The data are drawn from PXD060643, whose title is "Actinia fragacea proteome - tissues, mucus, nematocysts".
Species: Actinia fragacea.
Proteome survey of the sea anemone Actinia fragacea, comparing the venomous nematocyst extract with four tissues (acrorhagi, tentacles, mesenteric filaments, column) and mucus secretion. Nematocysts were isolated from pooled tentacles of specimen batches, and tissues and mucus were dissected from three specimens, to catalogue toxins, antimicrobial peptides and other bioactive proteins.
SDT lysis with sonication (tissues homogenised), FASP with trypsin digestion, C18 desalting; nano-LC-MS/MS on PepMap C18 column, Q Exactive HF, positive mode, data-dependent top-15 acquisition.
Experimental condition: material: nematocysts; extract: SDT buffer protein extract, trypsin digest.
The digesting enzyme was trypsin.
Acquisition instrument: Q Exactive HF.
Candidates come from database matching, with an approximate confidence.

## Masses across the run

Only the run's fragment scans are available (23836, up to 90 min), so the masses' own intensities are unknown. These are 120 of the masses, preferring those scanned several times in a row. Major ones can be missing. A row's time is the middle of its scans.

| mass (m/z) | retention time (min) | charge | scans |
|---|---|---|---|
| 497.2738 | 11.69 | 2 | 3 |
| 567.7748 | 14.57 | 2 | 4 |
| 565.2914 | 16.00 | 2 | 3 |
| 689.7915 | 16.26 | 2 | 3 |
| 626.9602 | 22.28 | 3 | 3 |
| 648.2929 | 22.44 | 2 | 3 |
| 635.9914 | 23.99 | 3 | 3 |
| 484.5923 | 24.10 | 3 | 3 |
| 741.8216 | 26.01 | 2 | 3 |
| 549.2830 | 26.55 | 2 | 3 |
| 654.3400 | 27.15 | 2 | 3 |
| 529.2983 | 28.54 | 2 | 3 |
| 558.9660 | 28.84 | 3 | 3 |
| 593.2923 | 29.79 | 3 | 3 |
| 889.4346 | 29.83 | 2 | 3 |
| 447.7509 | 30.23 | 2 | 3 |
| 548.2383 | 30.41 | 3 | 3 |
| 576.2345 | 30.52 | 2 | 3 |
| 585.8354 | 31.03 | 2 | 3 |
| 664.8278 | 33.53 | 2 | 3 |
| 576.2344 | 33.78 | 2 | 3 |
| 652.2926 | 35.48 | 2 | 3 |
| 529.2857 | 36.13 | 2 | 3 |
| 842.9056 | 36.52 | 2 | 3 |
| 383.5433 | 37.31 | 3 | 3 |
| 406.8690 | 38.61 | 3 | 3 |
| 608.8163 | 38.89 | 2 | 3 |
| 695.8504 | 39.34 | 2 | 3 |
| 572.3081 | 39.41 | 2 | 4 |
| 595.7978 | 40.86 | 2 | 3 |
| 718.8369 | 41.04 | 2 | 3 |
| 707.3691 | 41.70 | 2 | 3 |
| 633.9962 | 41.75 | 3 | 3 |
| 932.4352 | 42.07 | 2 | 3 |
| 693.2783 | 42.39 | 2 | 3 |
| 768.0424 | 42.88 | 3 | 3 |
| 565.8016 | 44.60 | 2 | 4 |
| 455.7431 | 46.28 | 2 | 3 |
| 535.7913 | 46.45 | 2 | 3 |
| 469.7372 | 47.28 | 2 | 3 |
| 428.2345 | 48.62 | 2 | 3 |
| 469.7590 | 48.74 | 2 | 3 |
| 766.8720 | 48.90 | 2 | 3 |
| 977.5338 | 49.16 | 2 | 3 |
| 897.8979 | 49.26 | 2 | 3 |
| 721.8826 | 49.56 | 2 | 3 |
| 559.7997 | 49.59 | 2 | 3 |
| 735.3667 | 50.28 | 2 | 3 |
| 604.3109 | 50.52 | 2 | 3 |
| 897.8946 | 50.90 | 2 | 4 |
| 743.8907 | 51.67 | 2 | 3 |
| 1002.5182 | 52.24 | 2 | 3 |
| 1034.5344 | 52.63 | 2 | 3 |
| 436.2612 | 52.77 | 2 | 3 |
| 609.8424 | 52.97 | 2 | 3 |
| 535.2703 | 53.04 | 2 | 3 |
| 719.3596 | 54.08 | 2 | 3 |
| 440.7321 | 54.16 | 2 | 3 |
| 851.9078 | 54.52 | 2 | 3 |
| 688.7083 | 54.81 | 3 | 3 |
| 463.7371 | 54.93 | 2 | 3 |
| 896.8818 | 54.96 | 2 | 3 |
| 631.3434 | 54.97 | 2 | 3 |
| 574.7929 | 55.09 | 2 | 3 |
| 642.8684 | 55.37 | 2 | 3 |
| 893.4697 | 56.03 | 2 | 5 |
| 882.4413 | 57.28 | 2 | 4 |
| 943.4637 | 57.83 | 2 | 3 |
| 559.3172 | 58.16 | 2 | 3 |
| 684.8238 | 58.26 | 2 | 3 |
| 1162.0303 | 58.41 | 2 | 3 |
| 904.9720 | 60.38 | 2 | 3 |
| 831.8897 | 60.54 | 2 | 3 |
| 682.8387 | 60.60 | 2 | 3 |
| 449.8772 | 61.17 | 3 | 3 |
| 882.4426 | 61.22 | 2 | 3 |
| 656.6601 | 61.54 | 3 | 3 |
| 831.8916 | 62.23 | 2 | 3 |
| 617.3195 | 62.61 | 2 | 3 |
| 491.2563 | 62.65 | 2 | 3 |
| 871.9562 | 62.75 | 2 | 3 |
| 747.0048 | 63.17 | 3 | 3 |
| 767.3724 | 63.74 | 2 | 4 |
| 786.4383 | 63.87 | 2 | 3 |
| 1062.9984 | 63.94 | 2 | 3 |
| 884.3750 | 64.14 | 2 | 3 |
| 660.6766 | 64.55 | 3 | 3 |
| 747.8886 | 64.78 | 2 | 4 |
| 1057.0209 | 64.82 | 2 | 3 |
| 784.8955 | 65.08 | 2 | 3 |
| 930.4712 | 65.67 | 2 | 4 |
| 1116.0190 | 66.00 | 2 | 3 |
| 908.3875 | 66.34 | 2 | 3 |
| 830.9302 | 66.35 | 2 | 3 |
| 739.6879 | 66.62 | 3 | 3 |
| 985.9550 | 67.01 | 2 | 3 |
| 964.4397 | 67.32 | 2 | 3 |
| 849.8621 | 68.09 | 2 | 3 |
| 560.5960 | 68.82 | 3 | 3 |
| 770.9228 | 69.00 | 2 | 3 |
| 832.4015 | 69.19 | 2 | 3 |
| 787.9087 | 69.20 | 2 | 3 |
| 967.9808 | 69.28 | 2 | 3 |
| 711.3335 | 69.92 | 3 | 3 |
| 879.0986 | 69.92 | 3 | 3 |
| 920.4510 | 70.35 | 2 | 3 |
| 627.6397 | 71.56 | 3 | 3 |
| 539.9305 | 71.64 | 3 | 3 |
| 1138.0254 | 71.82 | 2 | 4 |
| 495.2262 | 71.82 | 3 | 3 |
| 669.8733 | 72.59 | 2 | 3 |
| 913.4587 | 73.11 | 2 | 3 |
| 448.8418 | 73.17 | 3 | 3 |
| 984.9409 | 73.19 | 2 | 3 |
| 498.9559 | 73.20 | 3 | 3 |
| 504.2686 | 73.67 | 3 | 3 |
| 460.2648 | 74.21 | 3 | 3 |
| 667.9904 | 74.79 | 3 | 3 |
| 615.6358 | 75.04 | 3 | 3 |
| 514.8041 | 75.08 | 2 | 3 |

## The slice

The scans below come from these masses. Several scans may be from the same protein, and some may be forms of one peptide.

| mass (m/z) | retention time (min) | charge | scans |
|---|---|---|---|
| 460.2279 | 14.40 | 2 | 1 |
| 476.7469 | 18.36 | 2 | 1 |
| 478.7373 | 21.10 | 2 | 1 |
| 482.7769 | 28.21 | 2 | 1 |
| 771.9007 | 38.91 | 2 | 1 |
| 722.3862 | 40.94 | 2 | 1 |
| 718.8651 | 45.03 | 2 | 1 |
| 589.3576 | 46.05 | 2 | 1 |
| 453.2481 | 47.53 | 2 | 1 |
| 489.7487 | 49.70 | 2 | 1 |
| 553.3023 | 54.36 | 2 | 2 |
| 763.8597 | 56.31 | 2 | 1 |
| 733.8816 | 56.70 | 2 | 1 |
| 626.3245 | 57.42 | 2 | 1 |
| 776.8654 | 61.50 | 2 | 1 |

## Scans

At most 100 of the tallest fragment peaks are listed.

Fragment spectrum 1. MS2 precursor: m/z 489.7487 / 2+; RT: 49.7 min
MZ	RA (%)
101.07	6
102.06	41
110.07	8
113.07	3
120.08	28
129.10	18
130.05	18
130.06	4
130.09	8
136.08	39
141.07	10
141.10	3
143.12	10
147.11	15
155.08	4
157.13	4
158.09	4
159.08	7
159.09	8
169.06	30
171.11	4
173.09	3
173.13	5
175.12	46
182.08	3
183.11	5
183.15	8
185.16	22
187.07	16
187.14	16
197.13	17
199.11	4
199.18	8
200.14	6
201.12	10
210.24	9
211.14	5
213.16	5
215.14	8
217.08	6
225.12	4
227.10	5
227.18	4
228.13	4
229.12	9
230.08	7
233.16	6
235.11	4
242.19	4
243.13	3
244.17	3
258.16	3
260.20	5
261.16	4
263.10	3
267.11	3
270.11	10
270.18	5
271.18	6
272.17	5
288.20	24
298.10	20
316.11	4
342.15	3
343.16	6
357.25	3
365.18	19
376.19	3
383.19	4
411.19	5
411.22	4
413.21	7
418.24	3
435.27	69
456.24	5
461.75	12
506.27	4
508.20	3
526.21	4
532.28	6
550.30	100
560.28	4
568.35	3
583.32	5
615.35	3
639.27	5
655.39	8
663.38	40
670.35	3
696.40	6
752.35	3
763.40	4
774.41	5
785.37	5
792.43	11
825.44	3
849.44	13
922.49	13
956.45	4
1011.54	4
Assignments:
- y1, 175.12
- y2, 288.20
- y3, 435.27
- y4, 550.30
- y5, 663.38
- y6, 792.43
- y7, 849.44
- b2, 187.07
- b3, 316.11
- y1-NH3, 158.09
- y2-NH3, 271.18
- y3-NH3, 418.24
- y4-H2O, 532.28
- y6-H2O, 774.41
- b2-H2O, 169.06
- b3-H2O, 298.10
- b4-H2O, 411.19
- b5-H2O, 526.21
- a1, 102.06
- a2, 159.08
- EL-CO internal, 215.14
- EL-H2O internal, 225.12
- FI-CO internal, 233.16
- DF-CO internal, 235.11
- EL internal, 243.13
- FI internal, 261.16
- DF internal, 263.10
- LDF internal, 376.19
- immonium F, 120.08
Proposed peptide: EGELDFIR
Conf.: 99%
Could also be: none in contention
From: Major vault protein (LOC116291279, A0A6P8HEW9, Actinia tenebrosa)
Likely also present: LDNILLDSEGHIK (3+), giving y1 147.11, b2 229.12, y2 260.20, b3 343.16, b4 456.24, y5 583.32, y6 670.35, y7 785.37, y9 1011.54

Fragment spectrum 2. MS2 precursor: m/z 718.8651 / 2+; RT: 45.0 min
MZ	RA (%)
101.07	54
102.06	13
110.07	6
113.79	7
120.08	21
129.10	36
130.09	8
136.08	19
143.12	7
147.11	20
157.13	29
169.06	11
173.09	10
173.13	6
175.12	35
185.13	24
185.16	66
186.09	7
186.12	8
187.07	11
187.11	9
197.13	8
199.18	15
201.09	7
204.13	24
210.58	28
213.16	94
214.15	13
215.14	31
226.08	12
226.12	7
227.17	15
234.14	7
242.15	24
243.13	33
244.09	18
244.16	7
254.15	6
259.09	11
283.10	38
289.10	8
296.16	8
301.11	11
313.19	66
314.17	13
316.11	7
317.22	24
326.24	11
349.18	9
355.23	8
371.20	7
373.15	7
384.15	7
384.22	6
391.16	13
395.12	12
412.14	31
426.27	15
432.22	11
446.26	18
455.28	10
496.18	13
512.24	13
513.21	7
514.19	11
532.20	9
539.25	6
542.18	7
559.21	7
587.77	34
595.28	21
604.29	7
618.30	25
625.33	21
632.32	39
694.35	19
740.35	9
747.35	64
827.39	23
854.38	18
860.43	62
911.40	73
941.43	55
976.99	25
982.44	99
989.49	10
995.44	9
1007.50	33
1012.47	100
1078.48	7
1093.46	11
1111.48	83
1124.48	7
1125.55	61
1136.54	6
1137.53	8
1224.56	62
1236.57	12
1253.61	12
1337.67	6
Assignments: nothing assigned
Proposed peptide: not identified

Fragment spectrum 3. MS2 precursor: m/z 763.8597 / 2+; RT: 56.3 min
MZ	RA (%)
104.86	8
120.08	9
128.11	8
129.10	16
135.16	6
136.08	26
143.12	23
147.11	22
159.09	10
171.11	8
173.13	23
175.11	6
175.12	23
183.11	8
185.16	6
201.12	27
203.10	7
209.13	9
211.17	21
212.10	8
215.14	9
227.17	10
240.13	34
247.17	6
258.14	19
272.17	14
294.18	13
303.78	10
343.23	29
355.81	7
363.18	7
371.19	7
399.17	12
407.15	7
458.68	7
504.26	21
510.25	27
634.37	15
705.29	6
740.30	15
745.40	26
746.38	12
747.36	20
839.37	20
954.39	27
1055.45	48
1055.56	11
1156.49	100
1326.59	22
Assignments:
- y1, 175.12
- y3, 363.18
- y4, 510.25
- y6, 740.30
- y7, 839.37
- y8, 954.39
- y9, 1055.45
- y10, 1156.49
- y12, 1326.59
- b2, 201.12
- b3, 258.14
- b2-H2O, 183.11
- b3-H2O, 240.13
- a2, 173.13
- GI-CO internal, 143.12
- GI internal, 171.11
- TT-CO internal, 175.11
- TT internal, 203.10
- IT internal, 215.14
- immonium F, 120.08
Proposed peptide: VTGITTDVDDFGMR
Conf.: 99%
Could also be: none in contention
From: Sarcosine dehydrogenase, mitochondrial-like (LOC116292581, A0A6P8HIV7, Actinia tenebrosa)

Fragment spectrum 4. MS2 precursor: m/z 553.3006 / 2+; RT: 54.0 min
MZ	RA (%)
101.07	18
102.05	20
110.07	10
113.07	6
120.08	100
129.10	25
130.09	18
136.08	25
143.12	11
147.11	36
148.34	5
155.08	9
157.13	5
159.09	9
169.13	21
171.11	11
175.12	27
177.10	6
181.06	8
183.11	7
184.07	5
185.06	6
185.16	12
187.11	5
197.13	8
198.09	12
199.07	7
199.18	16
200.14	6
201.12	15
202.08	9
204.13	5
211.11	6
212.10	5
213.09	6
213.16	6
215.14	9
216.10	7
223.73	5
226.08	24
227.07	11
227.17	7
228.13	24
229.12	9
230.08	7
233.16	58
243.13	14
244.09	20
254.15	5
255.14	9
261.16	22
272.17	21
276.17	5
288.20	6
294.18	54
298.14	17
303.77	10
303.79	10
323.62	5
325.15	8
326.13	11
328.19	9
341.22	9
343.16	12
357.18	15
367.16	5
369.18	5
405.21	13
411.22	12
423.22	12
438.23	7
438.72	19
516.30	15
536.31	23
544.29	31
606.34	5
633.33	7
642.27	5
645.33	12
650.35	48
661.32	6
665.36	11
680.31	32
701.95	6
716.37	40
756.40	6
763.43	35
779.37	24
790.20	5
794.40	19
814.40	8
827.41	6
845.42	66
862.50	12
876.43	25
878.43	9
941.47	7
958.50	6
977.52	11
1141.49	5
Assignments:
- y1, 147.11
- y2, 294.18
- y3, 423.22
- y4, 536.31
- y5, 650.35
- y6, 763.43
- y7, 862.50
- y8, 977.52
- b2, 244.09
- b3, 343.16
- y1-H2O, 129.10
- y1-NH3, 130.09
- y2-H2O, 276.17
- y3-H2O, 405.21
- y5-NH3, 633.33
- b2-H2O, 226.08
- b2-NH3, 227.07
- b3-H2O, 325.15
- b3-NH3, 326.13
- b4-H2O, 438.23
- b6-H2O, 665.36
- b7-H2O, 794.40
- b8-H2O, 941.47
- a1, 101.07
- a2, 216.10
- prec-H2O^2, 544.29
- DVI internal, 328.19
- INL internal, 341.22
- NLE internal, 357.18
- immonium E, 102.05
- immonium F, 120.08
Proposed peptide: QDVINLEFK
Conf.: 99%
Could also be: none in contention
From: ABC transporter G family member 28-like (LOC116307862, A0A6P8J271, Actinia tenebrosa)

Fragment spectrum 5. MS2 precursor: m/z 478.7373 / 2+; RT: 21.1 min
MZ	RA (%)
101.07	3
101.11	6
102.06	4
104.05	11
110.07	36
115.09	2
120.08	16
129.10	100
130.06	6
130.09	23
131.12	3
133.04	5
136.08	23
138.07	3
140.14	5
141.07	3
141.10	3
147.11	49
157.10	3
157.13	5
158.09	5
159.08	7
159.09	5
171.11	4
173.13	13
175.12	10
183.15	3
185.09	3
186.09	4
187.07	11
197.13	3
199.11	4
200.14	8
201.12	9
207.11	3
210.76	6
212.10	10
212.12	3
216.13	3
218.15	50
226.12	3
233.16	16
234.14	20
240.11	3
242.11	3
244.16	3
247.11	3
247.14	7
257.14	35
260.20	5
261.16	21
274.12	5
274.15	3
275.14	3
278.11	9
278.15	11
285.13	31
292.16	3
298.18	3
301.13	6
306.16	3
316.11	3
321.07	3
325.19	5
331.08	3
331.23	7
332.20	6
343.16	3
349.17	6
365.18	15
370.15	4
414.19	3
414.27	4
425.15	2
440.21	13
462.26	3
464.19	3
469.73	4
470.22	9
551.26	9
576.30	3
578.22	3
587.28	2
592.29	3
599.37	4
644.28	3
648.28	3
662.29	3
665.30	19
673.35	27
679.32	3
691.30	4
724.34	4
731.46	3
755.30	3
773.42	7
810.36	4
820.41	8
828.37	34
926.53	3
Assignments:
- y1, 147.11
- y2, 278.15
- y3, 365.18
- y4, 551.26
- y5, 665.30
- y6, 828.37
- b2, 292.16
- b4, 592.29
- b5, 679.32
- b6, 810.36
- y1-H2O, 129.10
- y1-NH3, 130.09
- y5-NH3, 648.28
- b2-H2O, 274.15
- b2-NH3, 275.14
- b5-NH3, 662.29
- a1, 101.11
- prec-H2O^2, 469.73
- prec-NH3^2, 470.22
- YNW internal, 464.19
- immonium M, 104.05
- immonium Y, 136.08
- immonium W, 159.09
Proposed peptide: KYNWSMK
Conf.: 99%
Could also be: none in contention
From: Ribosomal protein L37 (LOC116297128, A0A6P8I926, Actinia tenebrosa)

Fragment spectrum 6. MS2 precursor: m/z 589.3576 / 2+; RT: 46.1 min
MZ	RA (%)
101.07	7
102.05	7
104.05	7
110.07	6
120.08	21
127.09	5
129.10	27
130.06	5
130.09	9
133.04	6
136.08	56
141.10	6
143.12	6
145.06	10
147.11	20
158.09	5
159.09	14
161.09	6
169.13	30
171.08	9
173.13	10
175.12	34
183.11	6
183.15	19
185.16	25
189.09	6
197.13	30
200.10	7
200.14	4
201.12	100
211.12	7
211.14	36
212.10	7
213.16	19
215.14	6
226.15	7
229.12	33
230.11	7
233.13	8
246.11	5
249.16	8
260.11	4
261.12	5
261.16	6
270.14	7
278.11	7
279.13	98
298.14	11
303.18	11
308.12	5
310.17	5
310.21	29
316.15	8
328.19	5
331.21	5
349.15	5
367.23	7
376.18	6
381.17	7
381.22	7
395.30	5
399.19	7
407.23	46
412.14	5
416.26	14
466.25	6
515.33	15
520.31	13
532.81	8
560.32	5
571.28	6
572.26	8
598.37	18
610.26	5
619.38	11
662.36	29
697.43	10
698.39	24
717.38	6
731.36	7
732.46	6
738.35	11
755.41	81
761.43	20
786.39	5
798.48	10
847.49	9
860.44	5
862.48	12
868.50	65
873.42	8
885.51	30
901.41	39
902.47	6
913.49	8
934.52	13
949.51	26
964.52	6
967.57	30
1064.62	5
Assignments:
- y1, 175.12
- y6, 698.39
- y7, 755.41
- y8, 868.50
- y9, 967.57
- y10, 1064.62
- y10^2, 532.81
- b2, 211.14
- b3, 310.21
- y1-NH3, 158.09
- a2, 183.15
- PVIG internal, 367.23
- immonium Q, 101.07
Proposed peptide: LPVIGPNQAIR
Conf.: 99%
Could also be: none in contention
From: Major vault protein (LOC116291279, A0A6P8HEW9, Actinia tenebrosa)
Likely also present: DLSTVM(ox)VLQR (2+), giving b2 229.12, y2 303.18, b3 316.15, y3 416.26, y4 515.33, y5 662.36, y6 761.43, y7 862.48, y8 949.51

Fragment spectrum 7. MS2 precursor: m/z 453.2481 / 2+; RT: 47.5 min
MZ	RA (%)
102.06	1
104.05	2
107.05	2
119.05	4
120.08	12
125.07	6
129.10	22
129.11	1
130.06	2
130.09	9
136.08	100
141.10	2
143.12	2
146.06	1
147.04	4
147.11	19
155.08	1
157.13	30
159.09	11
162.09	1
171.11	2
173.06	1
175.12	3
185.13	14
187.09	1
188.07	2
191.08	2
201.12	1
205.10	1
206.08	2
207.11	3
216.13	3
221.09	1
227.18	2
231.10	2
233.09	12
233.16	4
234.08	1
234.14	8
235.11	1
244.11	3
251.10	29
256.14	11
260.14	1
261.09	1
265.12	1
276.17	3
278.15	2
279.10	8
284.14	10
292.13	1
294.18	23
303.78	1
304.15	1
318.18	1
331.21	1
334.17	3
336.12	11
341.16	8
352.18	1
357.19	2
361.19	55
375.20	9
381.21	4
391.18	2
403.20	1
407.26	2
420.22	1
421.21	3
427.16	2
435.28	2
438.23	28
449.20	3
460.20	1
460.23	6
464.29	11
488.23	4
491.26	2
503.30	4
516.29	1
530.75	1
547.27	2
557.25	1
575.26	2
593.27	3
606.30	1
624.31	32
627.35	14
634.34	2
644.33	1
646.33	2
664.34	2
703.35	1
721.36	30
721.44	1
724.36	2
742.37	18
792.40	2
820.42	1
Assignments:
- y1, 147.11
- y2, 234.14
- y3, 381.21
- y4, 438.23
- y5, 624.31
- y6, 721.36
- y6^2, 361.19
- y7, 792.40
- b2, 185.13
- y1-H2O, 129.10
- y1-NH3, 130.09
- y2-H2O, 216.13
- y4-H2O, 420.22
- y4-NH3, 421.21
- y5-H2O, 606.30
- y5-NH3^2, 304.15
- y6-H2O, 703.35
- y6-H2O^2, 352.18
- a2, 157.13
- GFS internal, 292.13
- PWG internal, 341.16
- WGF internal, 391.18
- PWGF internal, 488.23
- PWGFS internal, 575.26
- immonium F, 120.08
- immonium W, 159.09
Proposed peptide: LAPWGFSK
Conf.: 99%
Could also be: none in contention
From: Uncharacterized protein LOC116294288 (LOC116294288, A0A6P8HYH3, Actinia tenebrosa)
Likely also present: YDYGIFK (2+), giving b2 279.10, y2 294.18, y3 407.26, y4 464.29, y5 627.35, y6 742.37

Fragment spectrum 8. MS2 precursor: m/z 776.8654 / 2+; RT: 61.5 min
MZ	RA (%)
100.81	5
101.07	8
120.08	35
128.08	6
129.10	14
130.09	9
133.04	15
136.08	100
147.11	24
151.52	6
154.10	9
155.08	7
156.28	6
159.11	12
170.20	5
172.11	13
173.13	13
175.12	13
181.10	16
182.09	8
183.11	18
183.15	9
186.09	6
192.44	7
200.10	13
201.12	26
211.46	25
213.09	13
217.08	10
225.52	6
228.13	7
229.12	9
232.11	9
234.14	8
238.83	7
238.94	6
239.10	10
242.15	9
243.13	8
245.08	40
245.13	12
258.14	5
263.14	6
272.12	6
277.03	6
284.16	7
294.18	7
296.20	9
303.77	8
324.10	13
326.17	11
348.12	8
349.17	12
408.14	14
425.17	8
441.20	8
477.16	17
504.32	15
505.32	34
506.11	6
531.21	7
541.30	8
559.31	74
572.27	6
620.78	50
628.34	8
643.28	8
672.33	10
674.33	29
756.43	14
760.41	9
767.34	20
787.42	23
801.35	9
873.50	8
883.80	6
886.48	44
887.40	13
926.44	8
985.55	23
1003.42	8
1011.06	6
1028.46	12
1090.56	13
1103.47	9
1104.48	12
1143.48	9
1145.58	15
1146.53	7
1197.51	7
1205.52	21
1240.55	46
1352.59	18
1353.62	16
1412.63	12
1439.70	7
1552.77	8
Assignments:
- y1, 147.11
- y2, 234.14
- y3, 349.17
- y5, 559.31
- y6, 674.33
- y7, 787.42
- y8, 886.48
- y9, 985.55
- y10, 1145.58
- b2, 245.08
- b3, 408.14
- y1-H2O, 129.10
- y1-NH3, 130.09
- y5-H2O, 541.30
- a2, 217.08
- LDP internal, 326.17
- DPID internal, 441.20
- immonium C(cam), 133.04
- immonium Y, 136.08
Proposed peptide: DEYC(cam)VVLDPIDSK
Conf.: 99%
Could also be: none in contention
From: Major vault protein (LOC116291279, A0A6P8HEW9, Actinia tenebrosa)
Likely also present: VTLPDNLNDDYFK (2+), giving b2 201.12, y2 294.18, y4 572.27, y8 1028.46, y10 1240.55, y11 1353.62

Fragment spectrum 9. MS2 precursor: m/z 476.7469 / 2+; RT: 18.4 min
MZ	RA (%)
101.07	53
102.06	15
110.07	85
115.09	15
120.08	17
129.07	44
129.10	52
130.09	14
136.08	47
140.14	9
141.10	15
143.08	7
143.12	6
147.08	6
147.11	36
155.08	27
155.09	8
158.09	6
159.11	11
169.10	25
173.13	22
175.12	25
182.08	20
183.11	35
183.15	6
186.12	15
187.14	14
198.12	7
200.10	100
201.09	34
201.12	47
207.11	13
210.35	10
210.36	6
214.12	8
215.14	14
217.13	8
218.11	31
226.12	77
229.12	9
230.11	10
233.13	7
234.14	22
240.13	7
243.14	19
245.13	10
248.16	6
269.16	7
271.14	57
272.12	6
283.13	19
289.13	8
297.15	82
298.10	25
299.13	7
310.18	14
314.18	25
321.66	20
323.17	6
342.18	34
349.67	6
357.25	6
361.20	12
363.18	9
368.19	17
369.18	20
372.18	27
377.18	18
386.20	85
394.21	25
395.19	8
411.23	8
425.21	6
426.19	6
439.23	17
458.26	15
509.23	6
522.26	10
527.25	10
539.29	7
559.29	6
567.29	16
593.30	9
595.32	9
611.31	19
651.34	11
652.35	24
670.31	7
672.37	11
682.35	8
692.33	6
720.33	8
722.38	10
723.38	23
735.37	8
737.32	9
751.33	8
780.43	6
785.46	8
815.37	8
Assignments:
- y2, 218.11
- y4, 386.20
- y6, 611.31
- y7, 682.35
- b2, 129.07
- b3, 200.10
- b4, 271.14
- b5, 342.18
- b6, 439.23
- b7, 567.29
- b9, 735.37
- y2-NH3, 201.09
- y3-NH3, 272.12
- y4-H2O, 368.19
- y4-NH3, 369.18
- a2, 101.07
- a4, 243.14
- a5, 314.18
- a6, 411.23
- a7, 539.29
- AAA internal, 214.12
- AAP internal, 240.13
- APQ internal, 297.15
- PQP internal, 323.17
- APQP internal, 394.21
- QPAQ internal, 425.21
- PQPAQ internal, 522.26
Proposed peptide: GAAAAPQPAQA
Conf.: 99%
Could also be: none in contention
From: Ribosomal protein L37 (LOC116297128, A0A6P8I926, Actinia tenebrosa)

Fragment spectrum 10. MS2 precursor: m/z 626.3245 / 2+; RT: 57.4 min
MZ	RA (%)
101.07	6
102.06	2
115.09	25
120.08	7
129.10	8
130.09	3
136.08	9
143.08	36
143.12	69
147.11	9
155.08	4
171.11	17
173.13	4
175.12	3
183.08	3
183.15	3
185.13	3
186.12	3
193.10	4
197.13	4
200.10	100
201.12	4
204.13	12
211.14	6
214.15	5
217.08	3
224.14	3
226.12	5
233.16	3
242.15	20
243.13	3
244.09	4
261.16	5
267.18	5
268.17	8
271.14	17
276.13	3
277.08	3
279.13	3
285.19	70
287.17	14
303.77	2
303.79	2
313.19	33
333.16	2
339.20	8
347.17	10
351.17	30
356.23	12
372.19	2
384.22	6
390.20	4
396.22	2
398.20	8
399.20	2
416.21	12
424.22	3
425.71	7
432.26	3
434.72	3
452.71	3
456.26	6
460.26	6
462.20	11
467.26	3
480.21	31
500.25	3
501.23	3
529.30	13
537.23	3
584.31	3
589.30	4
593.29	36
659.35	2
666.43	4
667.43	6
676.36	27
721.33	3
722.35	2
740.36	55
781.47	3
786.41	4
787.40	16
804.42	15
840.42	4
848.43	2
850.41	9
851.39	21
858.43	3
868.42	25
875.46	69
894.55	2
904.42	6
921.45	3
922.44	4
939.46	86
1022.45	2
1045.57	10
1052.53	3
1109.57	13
Assignments:
- y1, 147.11
- y2, 204.13
- y3, 351.17
- y4, 480.21
- y5, 593.29
- y6, 740.36
- y7, 868.42
- y7^2, 434.72
- y8, 939.46
- y10, 1109.57
- b2, 143.08
- b3, 200.10
- b4, 313.19
- b5, 384.22
- b7, 659.35
- y1-H2O, 129.10
- y1-NH3, 130.09
- y2-H2O, 186.12
- y3-CH4SO, 287.17
- y3-H2O, 333.16
- y4-CH4SO, 416.21
- y4-H2O, 462.20
- y5-CH4SO, 529.30
- y6-CH4SO, 676.36
- y6-H2O, 722.35
- y7-CH4SO, 804.42
- y7-H2O, 850.41
- y7-NH3, 851.39
- y7-H2O^2, 425.71
- y8-CH4SO, 875.46
- y8-H2O, 921.45
- y8-NH3, 922.44
- y10-CH4SO, 1045.57
- a2, 115.09
- a4, 285.19
- a5, 356.23
- GI-CO internal, 143.12
- GI internal, 171.11
- IA internal, 185.13
- FL-CO internal, 233.16
- AGI internal, 242.15
- LE internal, 243.13
- FL internal, 261.16
- QF internal, 276.13
- EM(ox) internal, 277.08
- AQF internal, 347.17
- FLE-H2O internal, 372.19
- FLE internal, 390.20
- IAQF internal, 460.26
- FLEM(ox) internal, 537.23
- immonium Q, 101.07
- immonium E, 102.06
- immonium F, 120.08
Proposed peptide: AAGIAQFLEM(ox)GK
Conf.: 99%
Could also be: none in contention
From: LOW QUALITY PROTEIN: transforming growth factor-beta-induced protein ig-h3-like (LOC116308386, A0A6P8JA81, Actinia tenebrosa)

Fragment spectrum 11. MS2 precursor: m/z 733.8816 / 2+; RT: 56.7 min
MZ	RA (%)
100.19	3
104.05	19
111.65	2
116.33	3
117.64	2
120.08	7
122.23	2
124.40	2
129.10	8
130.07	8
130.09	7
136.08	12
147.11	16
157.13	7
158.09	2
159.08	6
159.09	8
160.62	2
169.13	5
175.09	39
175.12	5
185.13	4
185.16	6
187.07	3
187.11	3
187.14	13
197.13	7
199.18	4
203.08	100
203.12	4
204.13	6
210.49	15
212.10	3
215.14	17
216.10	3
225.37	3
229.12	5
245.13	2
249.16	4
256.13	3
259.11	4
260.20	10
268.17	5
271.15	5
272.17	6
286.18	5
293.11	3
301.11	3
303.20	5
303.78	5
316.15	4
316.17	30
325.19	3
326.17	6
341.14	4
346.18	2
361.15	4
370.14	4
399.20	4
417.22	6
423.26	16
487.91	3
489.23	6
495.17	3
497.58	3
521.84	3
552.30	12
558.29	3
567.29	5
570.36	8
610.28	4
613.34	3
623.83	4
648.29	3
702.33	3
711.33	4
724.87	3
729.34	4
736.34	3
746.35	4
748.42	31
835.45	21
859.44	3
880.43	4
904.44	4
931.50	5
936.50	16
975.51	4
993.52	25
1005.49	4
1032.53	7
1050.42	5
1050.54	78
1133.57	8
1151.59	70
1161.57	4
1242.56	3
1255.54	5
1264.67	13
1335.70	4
Assignments:
- y1, 147.11
- y2, 260.20
- y3, 423.26
- y4, 552.30
- y6, 748.42
- y7, 835.45
- y8, 936.50
- y9, 993.52
- y10, 1050.54
- y11, 1151.59
- y12, 1264.67
- y13, 1335.70
- b2, 203.08
- b3, 316.17
- b4, 417.22
- y1-H2O, 129.10
- y1-NH3, 130.09
- y9-H2O, 975.51
- y10-H2O, 1032.53
- y11-H2O, 1133.57
- y11-H2O^2, 567.29
- y12-H2O^2, 623.83
- b4-H2O, 399.20
- a2, 175.09
- prec-H2O^2, 724.87
- AL-CO internal, 157.13
- TG internal, 159.08
- PV-CO internal, 169.13
- AL internal, 185.13
- LT-CO internal, 187.14
- PV internal, 197.13
- LT internal, 215.14
- TGG internal, 216.10
- VE internal, 229.12
- ALT-H2O internal, 268.17
- ALT internal, 286.18
- EY internal, 293.11
- PVE internal, 326.17
- PVEY internal, 489.23
- immonium M, 104.05
- immonium Y, 136.08
Proposed peptide: MALTGGTSPVEYLK
Conf.: 99%
Could also be: none in contention
From: Cytosolic 5'-nucleotidase 1A-like isoform X1 (LOC116304153, A0A6P8IS18, Actinia tenebrosa)

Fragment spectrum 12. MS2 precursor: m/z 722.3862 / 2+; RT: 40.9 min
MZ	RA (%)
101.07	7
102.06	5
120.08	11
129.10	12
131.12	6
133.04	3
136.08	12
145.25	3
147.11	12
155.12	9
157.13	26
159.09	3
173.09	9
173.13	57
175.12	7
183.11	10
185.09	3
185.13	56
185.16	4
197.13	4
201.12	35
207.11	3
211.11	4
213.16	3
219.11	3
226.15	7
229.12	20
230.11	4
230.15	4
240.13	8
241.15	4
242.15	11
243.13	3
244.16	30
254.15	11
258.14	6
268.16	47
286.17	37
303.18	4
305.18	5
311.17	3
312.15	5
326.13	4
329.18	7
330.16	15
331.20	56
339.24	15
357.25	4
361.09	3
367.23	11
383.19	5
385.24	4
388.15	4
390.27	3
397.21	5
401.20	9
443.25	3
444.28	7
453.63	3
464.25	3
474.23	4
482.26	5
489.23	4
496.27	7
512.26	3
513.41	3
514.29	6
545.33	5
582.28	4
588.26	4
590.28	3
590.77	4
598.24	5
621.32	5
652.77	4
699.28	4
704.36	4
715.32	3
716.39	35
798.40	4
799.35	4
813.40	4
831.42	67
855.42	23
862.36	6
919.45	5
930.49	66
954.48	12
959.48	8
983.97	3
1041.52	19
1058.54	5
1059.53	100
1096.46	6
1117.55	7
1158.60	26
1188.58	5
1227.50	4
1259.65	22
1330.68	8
Assignments:
- y1, 147.11
- y2, 244.16
- y3, 331.20
- y4, 444.28
- y5, 545.33
- y7, 716.39
- y8, 831.42
- y9, 930.49
- y10, 1059.53
- y11, 1158.60
- y12, 1259.65
- y13, 1330.68
- b2, 185.13
- b3, 286.17
- b4, 385.24
- b5, 514.29
- y1-H2O, 129.10
- y2-H2O, 226.15
- y8-H2O, 813.40
- y10-H2O, 1041.52
- y12-H2O^2, 621.32
- b3-H2O, 268.16
- b4-H2O, 367.23
- b5-H2O, 496.27
- a2, 157.13
- a4, 357.25
- AT internal, 173.09
- TV-CO internal, 173.13
- TV-H2O internal, 183.11
- SP internal, 185.09
- TV internal, 201.12
- VE-H2O internal, 211.11
- VE internal, 229.12
- NTI-H2O internal, 311.17
- TVE-H2O internal, 312.15
- NTI internal, 329.18
- TVE internal, 330.16
- DGNT internal, 388.15
- ATVE internal, 401.20
- immonium E, 102.06
Proposed peptide: IATVEVDGNTISPK
Conf.: 99%
Could also be: none in contention
From: ABC transporter G family member 28-like (LOC116307862, A0A6P8J271, Actinia tenebrosa)

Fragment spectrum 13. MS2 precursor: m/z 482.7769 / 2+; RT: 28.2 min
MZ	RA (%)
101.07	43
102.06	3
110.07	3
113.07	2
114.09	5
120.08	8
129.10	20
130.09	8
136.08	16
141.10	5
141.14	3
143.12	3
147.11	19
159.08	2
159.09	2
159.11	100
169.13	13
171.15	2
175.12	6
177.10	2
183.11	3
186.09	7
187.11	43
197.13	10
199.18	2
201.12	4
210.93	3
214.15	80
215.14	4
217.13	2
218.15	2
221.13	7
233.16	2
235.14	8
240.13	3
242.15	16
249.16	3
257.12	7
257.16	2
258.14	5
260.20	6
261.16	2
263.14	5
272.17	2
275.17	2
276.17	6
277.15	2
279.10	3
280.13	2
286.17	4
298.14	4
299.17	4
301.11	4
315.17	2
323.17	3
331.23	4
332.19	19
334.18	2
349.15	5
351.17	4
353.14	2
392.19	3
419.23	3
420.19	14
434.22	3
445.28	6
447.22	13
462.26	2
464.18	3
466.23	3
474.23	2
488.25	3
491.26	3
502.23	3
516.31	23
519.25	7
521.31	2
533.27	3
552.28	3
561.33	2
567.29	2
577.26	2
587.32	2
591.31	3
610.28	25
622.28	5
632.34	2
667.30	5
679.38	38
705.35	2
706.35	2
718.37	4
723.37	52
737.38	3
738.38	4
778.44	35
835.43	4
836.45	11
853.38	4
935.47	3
Assignments:
- y1, 147.11
- y2, 260.20
- y3, 331.23
- y4, 445.28
- y5, 516.31
- y6, 679.38
- y7, 778.44
- b2, 187.11
- b3, 286.17
- b7, 705.35
- y1-H2O, 129.10
- y1-NH3, 130.09
- a2, 159.11
- ANA internal, 257.12
- NAI internal, 299.17
- VYA internal, 334.18
- YAN internal, 349.15
- YANA internal, 420.19
- immonium Y, 136.08
Proposed peptide: SVVYANAIK
Conf.: 99%
Could also be: none in contention
From: LOW QUALITY PROTEIN: transforming growth factor-beta-induced protein ig-h3-like (LOC116308386, A0A6P8JA81, Actinia tenebrosa)

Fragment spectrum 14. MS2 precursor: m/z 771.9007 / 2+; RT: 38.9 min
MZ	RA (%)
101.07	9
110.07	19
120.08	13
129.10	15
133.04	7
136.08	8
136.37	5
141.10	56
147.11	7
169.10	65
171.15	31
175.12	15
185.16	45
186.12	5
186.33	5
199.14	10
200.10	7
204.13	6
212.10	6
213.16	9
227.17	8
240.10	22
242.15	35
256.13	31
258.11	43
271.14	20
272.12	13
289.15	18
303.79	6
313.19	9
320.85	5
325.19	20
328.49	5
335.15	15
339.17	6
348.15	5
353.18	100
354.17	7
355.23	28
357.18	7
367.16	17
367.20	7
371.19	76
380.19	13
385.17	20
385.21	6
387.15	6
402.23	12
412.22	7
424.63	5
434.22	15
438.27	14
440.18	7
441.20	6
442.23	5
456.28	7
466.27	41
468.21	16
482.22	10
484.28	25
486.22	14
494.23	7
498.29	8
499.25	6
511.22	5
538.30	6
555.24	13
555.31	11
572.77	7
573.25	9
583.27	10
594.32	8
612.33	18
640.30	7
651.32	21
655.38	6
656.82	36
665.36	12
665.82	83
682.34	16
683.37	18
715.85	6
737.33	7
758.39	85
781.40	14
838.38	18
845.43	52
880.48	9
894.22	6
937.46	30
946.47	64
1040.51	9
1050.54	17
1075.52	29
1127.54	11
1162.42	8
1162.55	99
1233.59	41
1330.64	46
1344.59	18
Assignments:
- y1, 175.12
- y2, 335.15
- y3, 434.22
- y6, 758.39
- y7, 845.43
- y8, 946.47
- y9, 1075.52
- y10, 1162.55
- y11, 1233.59
- y12, 1330.64
- y12^2, 665.82
- b2, 213.16
- y10-H2O^2, 572.77
- y12-H2O^2, 656.82
- a2, 185.16
- PAS internal, 256.13
- PNL internal, 325.19
- PASE internal, 385.17
- SPNL internal, 412.22
- PASET internal, 486.22
- PASETS internal, 573.25
- immonium C(cam), 133.04
Proposed peptide: LVPASETSPNLVC(cam)R
Conf.: 99%
Could also be: none in contention
From: ABC transporter G family member 28-like (LOC116307862, A0A6P8J271, Actinia tenebrosa)

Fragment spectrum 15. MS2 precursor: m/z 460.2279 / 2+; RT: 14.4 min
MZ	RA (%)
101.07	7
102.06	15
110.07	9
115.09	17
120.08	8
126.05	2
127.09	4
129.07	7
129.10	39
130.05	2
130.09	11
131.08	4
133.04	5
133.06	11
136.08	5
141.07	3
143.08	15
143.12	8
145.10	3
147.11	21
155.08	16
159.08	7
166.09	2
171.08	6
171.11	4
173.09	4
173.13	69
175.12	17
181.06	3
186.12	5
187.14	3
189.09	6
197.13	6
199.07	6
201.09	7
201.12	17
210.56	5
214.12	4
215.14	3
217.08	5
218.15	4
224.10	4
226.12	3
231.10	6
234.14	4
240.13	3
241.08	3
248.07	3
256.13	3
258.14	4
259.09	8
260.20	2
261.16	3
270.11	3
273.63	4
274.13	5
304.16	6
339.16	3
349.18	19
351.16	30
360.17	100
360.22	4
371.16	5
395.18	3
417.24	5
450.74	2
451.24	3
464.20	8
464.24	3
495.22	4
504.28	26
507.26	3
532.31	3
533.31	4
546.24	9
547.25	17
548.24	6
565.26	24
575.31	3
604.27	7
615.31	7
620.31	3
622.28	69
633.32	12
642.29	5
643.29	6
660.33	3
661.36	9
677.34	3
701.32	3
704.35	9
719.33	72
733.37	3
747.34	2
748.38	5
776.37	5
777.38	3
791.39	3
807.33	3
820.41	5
Assignments:
- y1, 175.12
- y3, 349.18
- y5, 565.26
- y6, 622.28
- y7, 719.33
- y7^2, 360.17
- b2, 201.12
- y5-H2O, 547.25
- y5-H2O^2, 274.13
- y6-H2O, 604.27
- y7-H2O, 701.32
- y7-H2O^2, 351.16
- a2, 173.13
- PG-CO internal, 127.09
- GT-CO internal, 131.08
- GT-H2O internal, 141.07
- PG internal, 155.08
- GT internal, 159.08
- TD-CO internal, 189.09
- TD-H2O internal, 199.07
- TD internal, 217.08
- PGT internal, 256.13
- PGTD internal, 371.16
Proposed peptide: SLPGTDSSR
Conf.: 99%
Could also be: none in contention
From: Cytosolic 5'-nucleotidase 1A-like isoform X1 (LOC116304153, A0A6P8IS18, Actinia tenebrosa)

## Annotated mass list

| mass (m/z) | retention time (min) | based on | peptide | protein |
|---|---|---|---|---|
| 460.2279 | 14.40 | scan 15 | SLPGTDSSR | Cytosolic 5'-nucleotidase 1A-like isoform X1 (A0A6P8IS18) |
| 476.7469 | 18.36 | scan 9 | GAAAAPQPAQA | Ribosomal protein L37 (A0A6P8I926) |
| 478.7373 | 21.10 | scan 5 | KYNWSMK | Ribosomal protein L37 (A0A6P8I926) |
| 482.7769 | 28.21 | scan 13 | SVVYANAIK | LOW QUALITY PROTEIN: transforming growth factor-beta-induced protein ig-h3-like (A0A6P8JA81) |
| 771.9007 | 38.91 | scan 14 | LVPASETSPNLVC(cam)R | ABC transporter G family member 28-like (A0A6P8J271) |
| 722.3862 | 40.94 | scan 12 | IATVEVDGNTISPK | ABC transporter G family member 28-like (A0A6P8J271) |
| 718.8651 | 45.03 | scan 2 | unlabelled | - |
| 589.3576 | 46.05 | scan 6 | LPVIGPNQAIR | Major vault protein (A0A6P8HEW9) |
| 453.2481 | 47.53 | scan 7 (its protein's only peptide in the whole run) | LAPWGFSK | Uncharacterized protein LOC116294288 (A0A6P8HYH3) (rests on one peptide) |
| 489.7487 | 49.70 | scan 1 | EGELDFIR | Major vault protein (A0A6P8HEW9) |
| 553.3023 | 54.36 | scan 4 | QDVINLEFK | ABC transporter G family member 28-like (A0A6P8J271) |
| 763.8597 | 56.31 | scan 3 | VTGITTDVDDFGMR | Sarcosine dehydrogenase, mitochondrial-like (A0A6P8HIV7) |
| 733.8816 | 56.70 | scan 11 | MALTGGTSPVEYLK | Cytosolic 5'-nucleotidase 1A-like isoform X1 (A0A6P8IS18) |
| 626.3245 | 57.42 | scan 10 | AAGIAQFLEM(ox)GK | LOW QUALITY PROTEIN: transforming growth factor-beta-induced protein ig-h3-like (A0A6P8JA81) |
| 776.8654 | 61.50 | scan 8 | DEYC(cam)VVLDPIDSK | Major vault protein (A0A6P8HEW9) |

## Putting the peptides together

- Scans 1, 6 and 8: 3 peptides of Major vault protein (LOC116291279, A0A6P8HEW9, Actinia tenebrosa). These scans cover residues 112-122, 278-290 and 762-769 of its 850 residues.
- Scans 4, 12 and 14: 3 peptides of ABC transporter G family member 28-like (LOC116307862, A0A6P8J271, Actinia tenebrosa). These scans cover residues 129-142 and 275-297 of its 870 residues.
- Scans 5 and 9: 2 peptides of Ribosomal protein L37 (LOC116297128, A0A6P8I926, Actinia tenebrosa). These scans cover residues 46-52 and 91-101 of its 101 residues.
- Scans 10 and 13: 2 peptides of LOW QUALITY PROTEIN: transforming growth factor-beta-induced protein ig-h3-like (LOC116308386, A0A6P8JA81, Actinia tenebrosa). These scans cover residues 107-115 and 376-387 of its 588 residues.
- Scans 11 and 15: 2 peptides of Cytosolic 5'-nucleotidase 1A-like isoform X1 (LOC116304153, A0A6P8IS18, Actinia tenebrosa). These scans cover residues 108-116 and 217-230 of its 469 residues.